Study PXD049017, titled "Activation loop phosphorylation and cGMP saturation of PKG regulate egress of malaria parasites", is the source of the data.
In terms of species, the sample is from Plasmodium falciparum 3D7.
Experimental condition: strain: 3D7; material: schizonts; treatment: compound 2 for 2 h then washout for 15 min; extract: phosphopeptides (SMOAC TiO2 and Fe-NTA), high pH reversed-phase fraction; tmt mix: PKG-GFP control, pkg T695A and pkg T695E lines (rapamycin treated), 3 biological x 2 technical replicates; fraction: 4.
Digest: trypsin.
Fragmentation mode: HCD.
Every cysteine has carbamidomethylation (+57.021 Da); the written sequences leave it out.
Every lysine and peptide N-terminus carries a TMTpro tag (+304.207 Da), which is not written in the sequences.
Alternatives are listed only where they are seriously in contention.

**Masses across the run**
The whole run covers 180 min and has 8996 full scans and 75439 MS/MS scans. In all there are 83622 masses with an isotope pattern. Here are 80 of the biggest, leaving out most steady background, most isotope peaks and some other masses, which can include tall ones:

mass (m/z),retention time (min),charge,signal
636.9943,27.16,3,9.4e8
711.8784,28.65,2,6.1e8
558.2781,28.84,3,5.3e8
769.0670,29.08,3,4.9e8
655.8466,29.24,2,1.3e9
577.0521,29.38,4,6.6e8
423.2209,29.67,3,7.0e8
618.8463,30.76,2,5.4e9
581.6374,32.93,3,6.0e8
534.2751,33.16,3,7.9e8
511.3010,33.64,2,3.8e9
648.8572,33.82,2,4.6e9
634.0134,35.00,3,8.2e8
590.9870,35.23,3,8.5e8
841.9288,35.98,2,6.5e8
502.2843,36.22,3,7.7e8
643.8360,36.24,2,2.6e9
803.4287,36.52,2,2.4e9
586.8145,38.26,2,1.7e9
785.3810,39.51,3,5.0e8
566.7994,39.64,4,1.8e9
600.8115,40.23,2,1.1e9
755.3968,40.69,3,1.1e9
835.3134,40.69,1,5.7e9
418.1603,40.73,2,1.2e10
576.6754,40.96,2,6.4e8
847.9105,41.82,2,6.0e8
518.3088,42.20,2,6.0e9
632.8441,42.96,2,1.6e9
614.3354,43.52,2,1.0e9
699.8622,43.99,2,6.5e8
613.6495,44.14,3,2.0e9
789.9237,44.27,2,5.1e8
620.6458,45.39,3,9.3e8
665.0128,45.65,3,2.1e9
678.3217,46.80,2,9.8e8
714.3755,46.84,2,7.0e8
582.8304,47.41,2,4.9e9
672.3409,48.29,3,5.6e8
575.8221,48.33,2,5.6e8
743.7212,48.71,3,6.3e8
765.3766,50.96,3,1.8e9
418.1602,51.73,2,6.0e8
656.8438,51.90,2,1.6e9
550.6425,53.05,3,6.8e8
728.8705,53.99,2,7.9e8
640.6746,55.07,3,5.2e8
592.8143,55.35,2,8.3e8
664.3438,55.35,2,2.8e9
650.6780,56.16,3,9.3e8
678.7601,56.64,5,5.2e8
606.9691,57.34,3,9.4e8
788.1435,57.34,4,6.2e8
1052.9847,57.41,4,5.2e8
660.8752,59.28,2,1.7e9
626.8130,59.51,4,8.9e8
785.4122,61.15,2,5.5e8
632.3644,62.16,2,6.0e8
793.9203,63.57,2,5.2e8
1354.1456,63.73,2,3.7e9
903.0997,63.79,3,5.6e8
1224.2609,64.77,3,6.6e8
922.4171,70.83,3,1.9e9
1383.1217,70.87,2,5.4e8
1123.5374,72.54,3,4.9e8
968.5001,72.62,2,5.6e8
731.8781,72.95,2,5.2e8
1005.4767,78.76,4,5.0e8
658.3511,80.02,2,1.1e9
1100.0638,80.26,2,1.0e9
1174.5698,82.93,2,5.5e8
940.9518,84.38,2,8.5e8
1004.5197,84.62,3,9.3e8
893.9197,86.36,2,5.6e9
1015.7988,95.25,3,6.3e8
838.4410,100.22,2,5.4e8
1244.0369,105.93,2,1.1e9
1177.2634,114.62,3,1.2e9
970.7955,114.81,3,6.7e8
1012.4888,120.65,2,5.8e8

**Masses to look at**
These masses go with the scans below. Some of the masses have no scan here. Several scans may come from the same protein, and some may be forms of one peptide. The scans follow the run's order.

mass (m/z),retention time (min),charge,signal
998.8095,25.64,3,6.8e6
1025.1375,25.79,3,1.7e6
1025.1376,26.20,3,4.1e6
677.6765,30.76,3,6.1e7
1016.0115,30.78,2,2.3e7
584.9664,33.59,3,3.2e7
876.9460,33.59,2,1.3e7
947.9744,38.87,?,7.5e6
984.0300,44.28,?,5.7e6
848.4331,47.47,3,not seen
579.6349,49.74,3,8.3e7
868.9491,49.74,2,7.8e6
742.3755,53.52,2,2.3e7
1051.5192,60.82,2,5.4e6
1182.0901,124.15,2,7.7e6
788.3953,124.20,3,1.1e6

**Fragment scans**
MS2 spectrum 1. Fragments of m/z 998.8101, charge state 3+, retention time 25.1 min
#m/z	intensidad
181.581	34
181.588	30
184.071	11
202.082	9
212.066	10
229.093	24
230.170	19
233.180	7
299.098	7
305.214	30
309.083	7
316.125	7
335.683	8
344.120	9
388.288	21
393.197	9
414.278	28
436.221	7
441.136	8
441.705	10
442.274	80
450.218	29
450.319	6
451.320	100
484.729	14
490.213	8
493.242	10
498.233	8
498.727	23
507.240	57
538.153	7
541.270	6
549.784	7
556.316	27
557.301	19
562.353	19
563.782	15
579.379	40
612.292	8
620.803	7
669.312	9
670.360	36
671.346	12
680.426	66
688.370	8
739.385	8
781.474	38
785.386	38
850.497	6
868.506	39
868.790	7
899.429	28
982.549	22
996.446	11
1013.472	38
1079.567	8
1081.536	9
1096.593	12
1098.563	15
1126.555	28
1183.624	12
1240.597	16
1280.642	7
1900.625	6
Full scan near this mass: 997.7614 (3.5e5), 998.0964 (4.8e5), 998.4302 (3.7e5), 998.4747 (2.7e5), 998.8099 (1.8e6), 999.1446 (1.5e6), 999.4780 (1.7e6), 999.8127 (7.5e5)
Explained peaks: NS-H2O internal 184.071, NS internal 202.082, NN internal 229.093, tag ion 305.214, NNS internal 316.125, b3^2 335.683, NNN(deam) internal 344.120, b4^2 393.197, a1 414.278, b5-NH3^2 441.705, b1 442.274, b5^2 450.218, y1 451.320, b6-H2O^2 498.233, b6-NH3^2 498.727, b6^2 507.240, b2 556.316, y2-NH3 562.353, b7^2 563.782, y2 579.379, b8-NH3^2 612.292, b8^2 620.803, b9-NH3^2 669.312, b3 670.360, y3 680.426, y4 781.474, b4 785.386, y5-H2O 850.497, y5 868.506, b5 899.429, y6 982.549, b6-NH3 996.446, b6 1013.472, y7-NH3 1079.567, y7 1096.593, a7 1098.563, b7 1126.555, y8 1183.624, b8 1240.597, y9-NH3 1280.642
Matches:
#1 HNNN(deam)NNINNNDNNSNNSTTQK, 0.80
#2 HN(deam)NNNNINNNDNNSNNSTTQK, 0.10
#3 HNN(deam)NNNINNNDNNSNNSTTQK, 0.05
These differ only in where the modification sits.
Protein: Uncharacterized protein (PF3D7_0704300, A0A143ZVW7)

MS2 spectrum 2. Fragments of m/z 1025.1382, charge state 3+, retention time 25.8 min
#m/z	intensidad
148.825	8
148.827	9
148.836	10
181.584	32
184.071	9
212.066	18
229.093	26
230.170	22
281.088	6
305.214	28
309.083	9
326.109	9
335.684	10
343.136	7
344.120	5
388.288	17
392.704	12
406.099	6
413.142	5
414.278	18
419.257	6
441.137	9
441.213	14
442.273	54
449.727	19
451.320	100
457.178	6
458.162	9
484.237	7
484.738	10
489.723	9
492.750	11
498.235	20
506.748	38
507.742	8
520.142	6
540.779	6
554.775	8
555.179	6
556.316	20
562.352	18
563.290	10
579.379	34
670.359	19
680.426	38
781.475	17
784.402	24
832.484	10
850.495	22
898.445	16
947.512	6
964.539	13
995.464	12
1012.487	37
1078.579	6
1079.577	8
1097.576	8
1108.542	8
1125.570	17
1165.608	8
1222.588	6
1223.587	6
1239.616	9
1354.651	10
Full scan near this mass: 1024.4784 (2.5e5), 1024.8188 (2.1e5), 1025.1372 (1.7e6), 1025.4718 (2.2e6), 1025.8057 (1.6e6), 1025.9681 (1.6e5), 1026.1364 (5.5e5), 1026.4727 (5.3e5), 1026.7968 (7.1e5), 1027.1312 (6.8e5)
Explained peaks: NN internal 229.093, tag ion 305.214, b3^2 335.684, NNN internal 343.136, NND internal 344.120, b4^2 392.704, a1 414.278, b5-NH3^2 441.213, b1 442.273, b5^2 449.727, y1 451.320, NNNN internal 457.178, NNND internal 458.162, b6-NH3^2 498.235, b6^2 506.748, b7-NH3^2 554.775, b2 556.316, y2-NH3 562.352, b7^2 563.290, y2 579.379, b3 670.359, y3 680.426, y4 781.475, b4 784.402, y5-H3PO4 850.495, b5 898.445, y6-H3PO4 964.539, b6-NH3 995.464, b6 1012.487, y7-H3PO4 1078.579, y7-H3PO4 isotope 1079.577, a7 1097.576, b7-NH3 1108.542, b7 1125.570, y8-H3PO4 1165.608, b8-NH3 1222.588, b8-NH3 isotope 1223.587, b8 1239.616
Matches:
#1 HNNNNNINNNDNNSNNS(ph)TTQK, 0.95
Protein: Uncharacterized protein (PF3D7_0704300, A0A143ZVW7)

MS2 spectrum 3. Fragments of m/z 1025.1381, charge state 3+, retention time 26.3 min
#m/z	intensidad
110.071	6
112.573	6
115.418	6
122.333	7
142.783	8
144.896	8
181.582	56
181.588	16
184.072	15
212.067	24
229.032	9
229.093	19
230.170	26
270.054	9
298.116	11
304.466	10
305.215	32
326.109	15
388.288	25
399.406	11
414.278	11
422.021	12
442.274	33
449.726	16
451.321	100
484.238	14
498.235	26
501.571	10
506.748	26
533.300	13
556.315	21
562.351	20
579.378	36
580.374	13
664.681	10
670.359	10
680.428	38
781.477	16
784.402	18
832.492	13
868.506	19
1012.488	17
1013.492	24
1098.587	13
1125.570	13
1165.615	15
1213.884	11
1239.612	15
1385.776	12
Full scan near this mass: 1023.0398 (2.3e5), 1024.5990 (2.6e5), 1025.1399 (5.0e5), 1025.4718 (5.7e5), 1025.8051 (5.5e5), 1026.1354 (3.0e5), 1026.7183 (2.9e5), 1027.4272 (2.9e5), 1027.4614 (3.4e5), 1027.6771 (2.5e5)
The same precursor as scan 2 and at about the same time. A modification may sit on another residue here, which would move the fragments between the two sites. Shared peaks include scan 2's b6, b6^2, b7, b8, y1, y2, y3 and y4.
Explained peaks: imm H 110.071, NN internal 229.093, tag ion 305.215, a1 414.278, b1 442.274, b5^2 449.726, y1 451.321, b6-NH3^2 498.235, b6^2 506.748, b2 556.315, y2-NH3 562.351, y2 579.378, b3 670.359, y3 680.428, y4 781.477, b4 784.402, y5 868.506, b6 1012.488, b7 1125.570, y8-H3PO4 1165.615, b8 1239.612
Matches:
#1 HNNNNNINNNDNNS(ph)NNSTTQK, 0.95
#2 HNNNNNINNNDNNSNNS(ph)TTQK, 0.05
These differ only in where the modification sits.
Protein: Uncharacterized protein (PF3D7_0704300, A0A143ZVW7)

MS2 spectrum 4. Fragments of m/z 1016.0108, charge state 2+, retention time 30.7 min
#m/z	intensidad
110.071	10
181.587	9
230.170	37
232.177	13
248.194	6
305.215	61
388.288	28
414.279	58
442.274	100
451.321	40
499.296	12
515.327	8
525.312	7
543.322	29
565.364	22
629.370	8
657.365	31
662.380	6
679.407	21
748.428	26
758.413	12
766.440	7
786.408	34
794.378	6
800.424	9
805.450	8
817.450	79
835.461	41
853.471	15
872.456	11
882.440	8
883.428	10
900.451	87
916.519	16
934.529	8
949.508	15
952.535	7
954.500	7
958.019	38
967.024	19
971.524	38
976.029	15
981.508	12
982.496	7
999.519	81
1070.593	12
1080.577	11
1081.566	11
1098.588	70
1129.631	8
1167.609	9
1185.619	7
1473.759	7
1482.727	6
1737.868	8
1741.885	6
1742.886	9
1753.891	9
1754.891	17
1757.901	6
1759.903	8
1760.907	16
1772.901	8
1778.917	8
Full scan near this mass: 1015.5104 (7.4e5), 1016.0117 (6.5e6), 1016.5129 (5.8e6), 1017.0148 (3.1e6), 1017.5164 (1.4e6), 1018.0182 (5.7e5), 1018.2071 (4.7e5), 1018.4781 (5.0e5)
Explained peaks: imm H 110.071, tag ion 305.215, a1 414.279, b1 442.274, y1 451.321, a2 515.327, b2-H2O 525.312, b2 543.322, y2 565.364, a3 629.370, b3 657.365, y3-NH3 662.380, y3 679.407, y4-H3PO4 748.428, a4 758.413, b4 786.408, y5-H3PO4 835.461, a5 872.456, b5-H2O 882.440, b5-NH3 883.428, b5 900.451, y6-H3PO4 934.529, parent-H3PO4^2 967.024, a6 971.524, b6-H2O 981.508, b6-NH3 982.496, b6 999.519, a7 1070.593, b7-H2O 1080.577, b7-NH3 1081.566, b7 1098.588, b8-H2O 1167.609, b8 1185.619, b11-H3PO4 1482.727
Matches:
#1 HTNENVVSS(ph)NNK, 0.95
#2 HTNENVVS(ph)SNNK, 0.05
These differ only in where the modification sits.
Protein: Uncharacterized protein (PF3D7_0704300, A0A143ZVW7)

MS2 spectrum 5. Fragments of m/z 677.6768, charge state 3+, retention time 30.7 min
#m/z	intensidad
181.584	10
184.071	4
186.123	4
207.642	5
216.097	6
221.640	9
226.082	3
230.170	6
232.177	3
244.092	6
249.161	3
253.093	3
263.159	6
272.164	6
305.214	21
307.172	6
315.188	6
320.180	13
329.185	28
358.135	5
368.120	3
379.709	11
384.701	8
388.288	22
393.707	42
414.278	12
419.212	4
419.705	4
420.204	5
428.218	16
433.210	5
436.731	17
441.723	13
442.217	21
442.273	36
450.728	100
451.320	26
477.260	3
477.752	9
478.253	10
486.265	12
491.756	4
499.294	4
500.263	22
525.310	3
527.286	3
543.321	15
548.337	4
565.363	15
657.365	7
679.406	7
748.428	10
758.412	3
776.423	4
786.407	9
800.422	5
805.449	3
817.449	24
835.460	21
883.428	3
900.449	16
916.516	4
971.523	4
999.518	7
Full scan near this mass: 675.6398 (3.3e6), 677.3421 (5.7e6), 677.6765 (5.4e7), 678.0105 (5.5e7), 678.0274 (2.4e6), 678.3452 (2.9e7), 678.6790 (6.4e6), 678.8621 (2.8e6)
Same neutral mass as scan 4, in a different charge state and at about the same time. Shared peaks include scan 4's b2, b3, b4, b5, b6, y1, y2 and y3.
Explained peaks: TN internal 216.097, b1^2 221.640, NE-H2O internal 226.082, NE internal 244.092, b2-H2O^2 263.159, b2^2 272.164, tag ion 305.214, b3-H2O^2 320.180, b3^2 329.185, NEN internal 358.135, b4-H2O^2 384.701, b4^2 393.707, a1 414.278, b5-H2O^2 441.723, b5-NH3^2 442.217, b1 442.273, b5^2 450.728, y1 451.320, b6^2 500.263, b2-H2O 525.310, b2 543.321, y2-NH3 548.337, y2 565.363, b3 657.365, y3 679.406, y4-H3PO4 748.428, a4 758.412, b4 786.407, y5-H3PO4 835.460, b5-NH3 883.428, b5 900.449, a6 971.523, b6 999.518
Matches:
#1 HTNENVVSS(ph)NNK, 0.75
#2 HTNENVVS(ph)SNNK, 0.25
These differ only in where the modification sits.
Protein: Uncharacterized protein (PF3D7_0704300, A0A143ZVW7)

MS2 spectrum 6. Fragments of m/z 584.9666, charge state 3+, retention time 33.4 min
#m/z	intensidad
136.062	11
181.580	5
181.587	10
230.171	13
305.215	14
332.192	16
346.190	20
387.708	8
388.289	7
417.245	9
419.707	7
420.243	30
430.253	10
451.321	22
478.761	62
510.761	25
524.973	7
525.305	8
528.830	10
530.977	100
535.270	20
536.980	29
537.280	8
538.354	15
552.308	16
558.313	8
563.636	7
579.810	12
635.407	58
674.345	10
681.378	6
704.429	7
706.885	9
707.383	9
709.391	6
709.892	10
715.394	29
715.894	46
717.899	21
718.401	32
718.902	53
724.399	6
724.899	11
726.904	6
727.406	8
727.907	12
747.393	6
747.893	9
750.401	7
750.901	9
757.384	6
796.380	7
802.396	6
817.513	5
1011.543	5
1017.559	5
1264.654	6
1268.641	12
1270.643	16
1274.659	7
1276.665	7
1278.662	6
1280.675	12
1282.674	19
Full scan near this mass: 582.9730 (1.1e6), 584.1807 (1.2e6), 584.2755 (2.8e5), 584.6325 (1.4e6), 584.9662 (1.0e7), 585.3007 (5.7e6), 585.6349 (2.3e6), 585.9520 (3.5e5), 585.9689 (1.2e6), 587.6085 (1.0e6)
Explained peaks: tag ion 305.215, b3^2 346.190, b4^2 419.707, b1 420.243, y1 451.321, b6-H3PO4^2 510.761, b2 535.270, y2 538.354, parent-H3PO4^3 552.308, parent-CH4SO^3 563.636, y3 635.407, b3-NH3 674.345, y4-H3PO4 704.429, y5-H3PO4 817.513
Matches:
#1 DDRM(ox)IS(ph)PSK, 0.99
Protein: Uncharacterized protein (PF3D7_0704300, A0A143ZVW7)

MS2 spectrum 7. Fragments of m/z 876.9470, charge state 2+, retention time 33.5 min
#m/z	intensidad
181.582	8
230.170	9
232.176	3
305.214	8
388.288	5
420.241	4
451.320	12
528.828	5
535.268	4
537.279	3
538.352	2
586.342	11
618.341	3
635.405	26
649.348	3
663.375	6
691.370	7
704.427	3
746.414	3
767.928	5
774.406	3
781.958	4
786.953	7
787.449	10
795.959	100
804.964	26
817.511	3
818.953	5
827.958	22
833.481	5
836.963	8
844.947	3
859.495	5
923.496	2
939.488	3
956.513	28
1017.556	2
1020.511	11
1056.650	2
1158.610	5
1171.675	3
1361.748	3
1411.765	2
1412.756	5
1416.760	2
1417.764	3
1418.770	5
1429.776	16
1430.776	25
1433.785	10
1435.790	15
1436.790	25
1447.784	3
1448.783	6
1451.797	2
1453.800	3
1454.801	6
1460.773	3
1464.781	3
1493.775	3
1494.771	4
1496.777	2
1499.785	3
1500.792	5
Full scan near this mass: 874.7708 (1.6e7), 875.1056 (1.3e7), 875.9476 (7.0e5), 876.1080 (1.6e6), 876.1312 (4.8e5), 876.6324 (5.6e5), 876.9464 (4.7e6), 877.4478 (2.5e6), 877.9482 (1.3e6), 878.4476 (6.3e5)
The same neutral mass as scan 6, at another charge and at about the same time. Shared peaks include that scan's b1, b2, y1, y2 and y3.
Explained peaks: tag ion 305.214, b1 420.241, y1 451.320, b2 535.268, y2 538.352, y8-H3PO4^2 618.341, y3 635.405, a3 663.375, b3 691.370, y4-H3PO4 704.427, b4-CH4SO 774.406, y5-H3PO4 817.511, parent-H3PO4^2 827.958, parent-CH4SO^2 844.947, b6-H3PO4 1020.511
Matches:
#1 DDRM(ox)IS(ph)PSK, 0.99
Protein: Uncharacterized protein (PF3D7_0704300, A0A143ZVW7)

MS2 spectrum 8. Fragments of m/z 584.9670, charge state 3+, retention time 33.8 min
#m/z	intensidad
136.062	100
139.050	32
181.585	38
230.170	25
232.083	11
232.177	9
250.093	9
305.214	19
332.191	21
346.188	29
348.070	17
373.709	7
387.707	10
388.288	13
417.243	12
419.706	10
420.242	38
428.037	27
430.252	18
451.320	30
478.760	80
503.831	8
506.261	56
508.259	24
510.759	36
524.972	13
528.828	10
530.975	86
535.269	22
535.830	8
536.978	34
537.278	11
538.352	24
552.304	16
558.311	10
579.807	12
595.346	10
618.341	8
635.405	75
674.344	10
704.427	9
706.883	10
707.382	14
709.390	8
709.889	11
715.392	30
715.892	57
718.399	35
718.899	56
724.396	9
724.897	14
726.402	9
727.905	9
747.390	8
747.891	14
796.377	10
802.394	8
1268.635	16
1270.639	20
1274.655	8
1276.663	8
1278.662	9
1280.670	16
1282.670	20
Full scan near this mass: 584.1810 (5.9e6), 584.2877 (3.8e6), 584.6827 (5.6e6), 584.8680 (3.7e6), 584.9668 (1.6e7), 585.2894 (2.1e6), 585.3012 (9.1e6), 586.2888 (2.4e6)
Same neutral mass as scan 7, in a different charge state and at about the same time. Recurring here: scan 7's b1, b2, y1, y2 and y3.
Explained peaks: tag ion 305.214, b3^2 346.188, b4^2 419.706, b1 420.242, y1 451.320, b6-H3PO4^2 510.759, b2 535.269, y2 538.352, parent-H3PO4^3 552.304, y8-H3PO4^2 618.341, y3 635.405, b3-NH3 674.344, y4-H3PO4 704.427
Matches:
#1 DDRM(ox)IS(ph)PSK, 0.99
Protein: Uncharacterized protein (PF3D7_0704300, A0A143ZVW7)

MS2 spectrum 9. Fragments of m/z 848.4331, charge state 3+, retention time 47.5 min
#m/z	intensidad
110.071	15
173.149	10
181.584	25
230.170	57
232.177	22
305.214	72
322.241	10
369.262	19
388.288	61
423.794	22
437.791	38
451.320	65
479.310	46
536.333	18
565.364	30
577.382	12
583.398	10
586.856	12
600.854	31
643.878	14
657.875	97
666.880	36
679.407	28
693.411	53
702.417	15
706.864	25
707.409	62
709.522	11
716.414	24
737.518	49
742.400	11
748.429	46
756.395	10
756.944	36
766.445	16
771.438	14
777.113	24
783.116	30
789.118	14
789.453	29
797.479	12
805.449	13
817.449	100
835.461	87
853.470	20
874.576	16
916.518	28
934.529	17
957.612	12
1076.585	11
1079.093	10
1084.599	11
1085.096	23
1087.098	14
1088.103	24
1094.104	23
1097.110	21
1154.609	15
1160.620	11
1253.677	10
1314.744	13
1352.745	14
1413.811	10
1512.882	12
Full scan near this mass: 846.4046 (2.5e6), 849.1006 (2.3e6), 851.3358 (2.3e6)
Against scan 4, this peptide measures about 512.27 Da heavier. The peaks in common include that scan's y1, y2 and y3.
Explained peaks: imm H 110.071, tag ion 305.214, b1^2 369.262, b2^2 437.791, y1 451.320, b3-H3PO4^2 479.310, b4-H3PO4^2 536.333, y2 565.364, b5-H3PO4^2 600.854, b6-H3PO4^2 657.875, y3 679.407, b6^2 706.864, b7-H3PO4^2 707.409, a1 709.522, b1 737.518, y4-H3PO4 748.429, b7^2 756.395, b8-H3PO4^2 756.944, y5-H3PO4 835.461, b2 874.576, y6-H3PO4 934.529, b3-H3PO4 957.612, b6-H3PO4 1314.744, b7-H3PO4 1413.811, b8-H3PO4 1512.882
Matches:
#1 KHT(ph)NENVVSS(ph)NNK, 0.55
#2 KHT(ph)NENVVS(ph)SNNK, 0.45
These differ only in where the modification sits.
Protein: Uncharacterized protein (PF3D7_0704300, A0A143ZVW7)

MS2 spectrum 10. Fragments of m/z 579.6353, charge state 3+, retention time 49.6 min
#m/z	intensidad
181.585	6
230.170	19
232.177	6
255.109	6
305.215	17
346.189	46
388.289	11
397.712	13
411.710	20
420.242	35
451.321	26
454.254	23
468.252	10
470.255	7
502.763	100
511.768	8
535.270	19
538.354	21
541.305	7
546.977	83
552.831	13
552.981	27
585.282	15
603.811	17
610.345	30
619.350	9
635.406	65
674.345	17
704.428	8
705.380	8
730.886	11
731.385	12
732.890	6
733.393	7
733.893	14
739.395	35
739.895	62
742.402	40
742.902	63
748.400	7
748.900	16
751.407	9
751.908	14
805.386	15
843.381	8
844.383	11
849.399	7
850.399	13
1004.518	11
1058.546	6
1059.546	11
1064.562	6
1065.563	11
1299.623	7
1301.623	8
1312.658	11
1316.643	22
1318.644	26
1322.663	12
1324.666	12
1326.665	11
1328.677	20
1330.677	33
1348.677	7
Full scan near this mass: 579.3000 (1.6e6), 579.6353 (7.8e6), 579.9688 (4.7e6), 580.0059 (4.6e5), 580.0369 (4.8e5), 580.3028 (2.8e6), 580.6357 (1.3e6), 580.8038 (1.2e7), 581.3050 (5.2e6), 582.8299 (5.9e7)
Compared with scan 6, the neutral mass is about 15.99 Da lighter. Shared peaks include that scan's b1, b2, b3^2, y1, y2 and y3. Shifted by that mass, divided by the ion's charge: scan 6's b4^2 to 411.710.
Explained peaks: tag ion 305.215, b3^2 346.189, b4^2 411.710, b1 420.242, y1 451.321, b5^2 468.252, b6-H3PO4^2 502.763, b2 535.270, y2 538.354, parent-H3PO4^3 546.977, y7-H3PO4^2 552.831, y8-H3PO4^2 610.345, y3 635.406, b3-NH3 674.345, y4-H3PO4 704.428, b4-NH3 805.386, b6-H3PO4 1004.518
Matches:
#1 DDRMIS(ph)PSK, 0.99
Protein: Uncharacterized protein (PF3D7_0704300, A0A143ZVW7)

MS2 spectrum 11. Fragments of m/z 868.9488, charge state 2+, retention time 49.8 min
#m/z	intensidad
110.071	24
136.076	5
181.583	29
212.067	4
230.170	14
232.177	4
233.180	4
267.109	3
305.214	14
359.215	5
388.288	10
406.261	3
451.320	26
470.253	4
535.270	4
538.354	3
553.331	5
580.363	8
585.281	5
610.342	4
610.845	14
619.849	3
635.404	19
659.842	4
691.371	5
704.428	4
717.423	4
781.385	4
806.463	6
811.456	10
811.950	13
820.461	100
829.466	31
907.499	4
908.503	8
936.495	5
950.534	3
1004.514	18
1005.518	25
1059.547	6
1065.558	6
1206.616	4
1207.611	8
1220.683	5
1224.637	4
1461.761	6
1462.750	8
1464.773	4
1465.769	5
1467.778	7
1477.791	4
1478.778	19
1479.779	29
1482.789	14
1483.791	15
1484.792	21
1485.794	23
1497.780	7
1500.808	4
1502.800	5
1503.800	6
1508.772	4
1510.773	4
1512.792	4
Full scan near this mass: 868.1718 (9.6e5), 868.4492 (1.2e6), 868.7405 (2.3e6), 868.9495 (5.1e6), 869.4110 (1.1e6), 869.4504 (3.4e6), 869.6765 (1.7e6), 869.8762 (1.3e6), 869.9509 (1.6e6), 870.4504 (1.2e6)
The same neutral mass as scan 10, in a different charge state and at about the same time. Recurring here: scan 10's b2, y1, y2 and y3.
Explained peaks: tag ion 305.214, y1 451.320, b2 535.270, y2 538.354, y8-H3PO4^2 610.342, y3 635.404, b3 691.371, y4-H3PO4 704.428, b6-H3PO4 1004.514
Matches:
#1 DDRMIS(ph)PSK, 0.90
Protein: Uncharacterized protein (PF3D7_0704300, A0A143ZVW7)

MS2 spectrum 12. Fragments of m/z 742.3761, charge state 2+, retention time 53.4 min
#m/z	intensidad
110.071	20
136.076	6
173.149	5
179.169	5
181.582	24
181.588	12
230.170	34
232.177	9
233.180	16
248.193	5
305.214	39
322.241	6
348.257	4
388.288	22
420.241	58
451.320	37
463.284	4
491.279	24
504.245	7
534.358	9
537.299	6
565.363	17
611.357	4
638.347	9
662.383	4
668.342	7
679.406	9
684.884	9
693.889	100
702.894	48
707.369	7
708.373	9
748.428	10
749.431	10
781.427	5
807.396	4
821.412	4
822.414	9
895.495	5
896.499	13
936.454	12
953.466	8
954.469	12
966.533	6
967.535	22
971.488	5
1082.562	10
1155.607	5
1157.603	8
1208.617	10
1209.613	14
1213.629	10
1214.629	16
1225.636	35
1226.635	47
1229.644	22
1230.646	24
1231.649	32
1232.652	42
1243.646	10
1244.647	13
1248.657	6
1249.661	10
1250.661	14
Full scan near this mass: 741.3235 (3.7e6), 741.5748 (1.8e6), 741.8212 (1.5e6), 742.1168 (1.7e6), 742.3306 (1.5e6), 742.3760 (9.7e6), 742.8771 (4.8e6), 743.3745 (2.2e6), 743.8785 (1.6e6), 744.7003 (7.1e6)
Explained peaks: tag ion 305.214, b1 420.241, y1 451.320, a2 463.284, b2 491.279, y2 565.363, b3 638.347, y3-NH3 662.383, y3 679.406, b4-H3PO4 707.369, y4-H3PO4 748.428, b5-H3PO4 821.412, y5-H3PO4 895.495, y6-H3PO4 966.533
Matches:
#1 DAFS(ph)NNK, 0.99
Protein: Uncharacterized protein (PF3D7_0704300, A0A143ZVW7)

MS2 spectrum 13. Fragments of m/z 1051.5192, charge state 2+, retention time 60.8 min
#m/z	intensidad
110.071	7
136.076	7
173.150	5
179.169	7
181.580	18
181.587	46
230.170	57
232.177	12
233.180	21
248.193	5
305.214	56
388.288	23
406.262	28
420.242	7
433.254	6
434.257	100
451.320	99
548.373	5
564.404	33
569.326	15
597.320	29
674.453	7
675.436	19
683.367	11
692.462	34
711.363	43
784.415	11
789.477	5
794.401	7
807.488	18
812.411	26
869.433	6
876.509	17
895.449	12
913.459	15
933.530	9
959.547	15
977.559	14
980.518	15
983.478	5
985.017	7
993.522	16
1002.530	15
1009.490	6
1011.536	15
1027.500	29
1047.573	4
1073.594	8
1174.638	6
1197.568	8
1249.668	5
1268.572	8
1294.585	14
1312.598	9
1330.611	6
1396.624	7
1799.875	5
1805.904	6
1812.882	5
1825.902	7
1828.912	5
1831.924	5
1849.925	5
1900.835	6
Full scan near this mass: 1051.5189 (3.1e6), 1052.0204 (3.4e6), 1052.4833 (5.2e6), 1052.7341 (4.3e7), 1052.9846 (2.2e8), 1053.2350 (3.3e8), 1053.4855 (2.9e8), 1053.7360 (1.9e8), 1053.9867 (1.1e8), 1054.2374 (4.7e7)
Explained peaks: imm Y 136.076, tag ion 305.214, a1 406.262, b1 434.257, y1 451.320, y2 564.404, a2 569.326, b2 597.320, y3-H2O 674.453, y3-NH3 675.436, a3 683.367, y3 692.462, b3 711.363, a4 784.415, y4-H2O 789.477, b4-H2O 794.401, y4 807.488, b4 812.411, y5-H3PO4 876.509, b5-H2O 895.449, b5 913.459, y6-H3PO4 977.559, parent-H3PO4^2 1002.530, b6-H2O 1009.490, b6 1027.500, b8-H3PO4 1197.568, b9-H3PO4 1312.598
Matches:
#1 EYNTTNTS(ph)DQLK, 0.95
Protein: Uncharacterized protein (PF3D7_0704300, A0A143ZVW7)

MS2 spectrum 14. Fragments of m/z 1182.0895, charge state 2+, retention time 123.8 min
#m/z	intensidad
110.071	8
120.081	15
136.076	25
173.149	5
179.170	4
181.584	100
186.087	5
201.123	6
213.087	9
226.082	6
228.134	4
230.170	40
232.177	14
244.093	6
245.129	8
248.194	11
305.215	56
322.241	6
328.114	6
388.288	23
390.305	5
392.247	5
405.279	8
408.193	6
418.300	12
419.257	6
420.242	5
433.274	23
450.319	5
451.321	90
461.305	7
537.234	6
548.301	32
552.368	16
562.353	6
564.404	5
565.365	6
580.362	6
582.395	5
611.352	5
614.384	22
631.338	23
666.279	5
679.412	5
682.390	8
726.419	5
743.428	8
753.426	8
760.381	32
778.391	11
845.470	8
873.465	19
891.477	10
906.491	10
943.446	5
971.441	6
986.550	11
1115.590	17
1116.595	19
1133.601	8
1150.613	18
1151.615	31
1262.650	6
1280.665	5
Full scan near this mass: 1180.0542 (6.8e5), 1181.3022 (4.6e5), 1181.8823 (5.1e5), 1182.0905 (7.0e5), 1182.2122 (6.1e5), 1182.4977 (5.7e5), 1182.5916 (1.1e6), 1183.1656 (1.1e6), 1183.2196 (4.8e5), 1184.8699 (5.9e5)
Explained peaks: imm F 120.081, imm Y 136.076, PF internal 245.129, tag ion 305.215, a1 405.279, PFY internal 408.193, b1 433.274, y1 451.321, T(ph)EII internal 537.234, b2 548.301, y2 614.384, b3-H3PO4 631.338, y3 743.428, b4-H3PO4 760.381, b5-H3PO4 873.465, y4 906.491, a5 943.446, b5 971.441, b6-H3PO4 986.550, b7-H3PO4 1115.590, b7-H3PO4 isotope 1116.595, y6 1150.613
Matches:
#1 QDT(ph)EIIEPFYEYK, 0.99
Protein: Uncharacterized protein (PF3D7_0704300, A0A143ZVW7)

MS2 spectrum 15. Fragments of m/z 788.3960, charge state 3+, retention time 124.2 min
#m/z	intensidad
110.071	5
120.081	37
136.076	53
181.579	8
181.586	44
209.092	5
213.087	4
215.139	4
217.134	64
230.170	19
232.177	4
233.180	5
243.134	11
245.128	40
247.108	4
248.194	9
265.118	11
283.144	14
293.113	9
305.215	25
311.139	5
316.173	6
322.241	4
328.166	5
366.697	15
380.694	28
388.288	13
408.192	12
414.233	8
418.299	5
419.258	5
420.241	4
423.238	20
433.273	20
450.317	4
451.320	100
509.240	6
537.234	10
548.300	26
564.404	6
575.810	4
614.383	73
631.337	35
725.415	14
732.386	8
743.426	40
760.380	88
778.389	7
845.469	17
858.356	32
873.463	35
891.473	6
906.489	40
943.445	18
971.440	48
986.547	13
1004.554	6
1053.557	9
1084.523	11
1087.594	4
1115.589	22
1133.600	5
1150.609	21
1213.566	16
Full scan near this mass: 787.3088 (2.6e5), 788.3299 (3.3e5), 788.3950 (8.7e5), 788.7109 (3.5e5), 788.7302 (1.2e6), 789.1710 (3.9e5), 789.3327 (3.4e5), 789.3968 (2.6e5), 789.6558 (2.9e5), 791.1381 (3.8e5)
The same neutral mass as scan 14, in a different charge state and at about the same time. Recurring here: scan 14's b1, b2, b5, y1, y2, y3, y4 and y6.
Explained peaks: imm F 120.081, imm Y 136.076, EI-CO internal 215.139, PF-CO internal 217.134, EI internal 243.134, PF internal 245.128, YE-CO internal 265.118, FY-CO internal 283.144, YE internal 293.113, tag ion 305.215, FY internal 311.139, PFY internal 408.192, b1 433.273, y1 451.320, T(ph)EII internal 537.234, b2 548.300, y6^2 575.810, y2 614.383, b3-H3PO4 631.337, y3-H2O 725.415, y3 743.426, b4-H3PO4 760.380, b4 858.356, b5-H3PO4 873.463, y4 906.489, a5 943.445, b5 971.440, b6-H3PO4 986.547, y5 1053.557, b6 1084.523, b7-H3PO4 1115.589, y6 1150.609, b7 1213.566
Matches:
#1 QDT(ph)EIIEPFYEYK, 0.99
Protein: Uncharacterized protein (PF3D7_0704300, A0A143ZVW7)

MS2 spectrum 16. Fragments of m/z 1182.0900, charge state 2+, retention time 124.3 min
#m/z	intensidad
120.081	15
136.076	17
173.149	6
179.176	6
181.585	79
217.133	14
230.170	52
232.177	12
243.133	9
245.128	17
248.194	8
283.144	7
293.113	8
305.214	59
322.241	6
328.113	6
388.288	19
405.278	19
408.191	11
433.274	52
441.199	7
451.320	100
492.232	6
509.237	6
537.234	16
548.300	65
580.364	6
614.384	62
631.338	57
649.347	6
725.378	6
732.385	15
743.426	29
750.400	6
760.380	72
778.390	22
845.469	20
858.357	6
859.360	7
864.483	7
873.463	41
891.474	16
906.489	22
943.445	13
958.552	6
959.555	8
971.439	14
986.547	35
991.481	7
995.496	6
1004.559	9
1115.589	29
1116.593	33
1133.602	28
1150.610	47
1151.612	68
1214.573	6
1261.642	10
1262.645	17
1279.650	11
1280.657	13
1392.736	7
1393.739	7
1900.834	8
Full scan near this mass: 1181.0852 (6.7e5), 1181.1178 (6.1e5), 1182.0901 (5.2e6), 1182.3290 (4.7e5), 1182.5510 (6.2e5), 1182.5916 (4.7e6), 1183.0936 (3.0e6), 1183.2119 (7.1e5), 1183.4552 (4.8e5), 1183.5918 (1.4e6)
Same neutral mass as scan 15, in a different charge state and at about the same time. Recurring here: scan 15's b2, b4, b5, y1, y2, y3, y4 and y6.
Explained peaks: imm F 120.081, imm Y 136.076, PF-CO internal 217.133, EI internal 243.133, PF internal 245.128, YE internal 293.113, tag ion 305.214, a1 405.278, PFY internal 408.191, b1 433.274, y1 451.320, T(ph)EII internal 537.234, b2 548.300, y2 614.384, b3-H3PO4 631.338, y3 743.426, b4-H3PO4 760.380, b4 858.357, b5-H3PO4 873.463, y4 906.489, a5 943.445, b5 971.439, b6-H3PO4 986.547, b7-H3PO4 1115.589, b7-H3PO4 isotope 1116.593, y6 1150.610, y7-H2O 1261.642, y7 1279.650, y7 isotope 1280.657, y8 1392.736, y8 isotope 1393.739
Matches:
#1 QDT(ph)EIIEPFYEYK, 0.99
Protein: Uncharacterized protein (PF3D7_0704300, A0A143ZVW7)

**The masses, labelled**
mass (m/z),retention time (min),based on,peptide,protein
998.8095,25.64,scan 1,HNNN(deam)NNINNNDNNSNNSTTQK (site uncertain),Uncharacterized protein (A0A143ZVW7)
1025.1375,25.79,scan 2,HNNNNNINNNDNNSNNS(ph)TTQK,Uncharacterized protein (A0A143ZVW7)
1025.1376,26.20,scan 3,HNNNNNINNNDNNS(ph)NNSTTQK (site uncertain),Uncharacterized protein (A0A143ZVW7)
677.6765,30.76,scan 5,HTNENVVSS(ph)NNK (site uncertain),Uncharacterized protein (A0A143ZVW7)
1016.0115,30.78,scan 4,HTNENVVSS(ph)NNK (site uncertain),Uncharacterized protein (A0A143ZVW7)
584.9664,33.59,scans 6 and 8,DDRM(ox)IS(ph)PSK,Uncharacterized protein (A0A143ZVW7)
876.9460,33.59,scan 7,DDRM(ox)IS(ph)PSK,Uncharacterized protein (A0A143ZVW7)
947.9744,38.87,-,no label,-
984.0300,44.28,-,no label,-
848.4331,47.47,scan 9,KHT(ph)NENVVSS(ph)NNK (site uncertain),Uncharacterized protein (A0A143ZVW7)
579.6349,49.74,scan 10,DDRMIS(ph)PSK,Uncharacterized protein (A0A143ZVW7)
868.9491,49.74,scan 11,DDRMIS(ph)PSK,Uncharacterized protein (A0A143ZVW7)
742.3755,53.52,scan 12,DAFS(ph)NNK,Uncharacterized protein (A0A143ZVW7)
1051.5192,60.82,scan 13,EYNTTNTS(ph)DQLK,Uncharacterized protein (A0A143ZVW7)
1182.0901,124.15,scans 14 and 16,QDT(ph)EIIEPFYEYK,Uncharacterized protein (A0A143ZVW7)
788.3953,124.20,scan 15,QDT(ph)EIIEPFYEYK,Uncharacterized protein (A0A143ZVW7)

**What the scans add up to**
- Scans 1, 2, 3, 4, 5, 6, 7, 8, 9, 10, 11, 12, 13, 14, 15 and 16: 7 peptides of Uncharacterized protein (PF3D7_0704300, A0A143ZVW7). These scans cover residues 1093-1105, 1157-1177, 1216-1227, 1240-1248, 1317-1323 and 1634-1646 of its 1852 residues.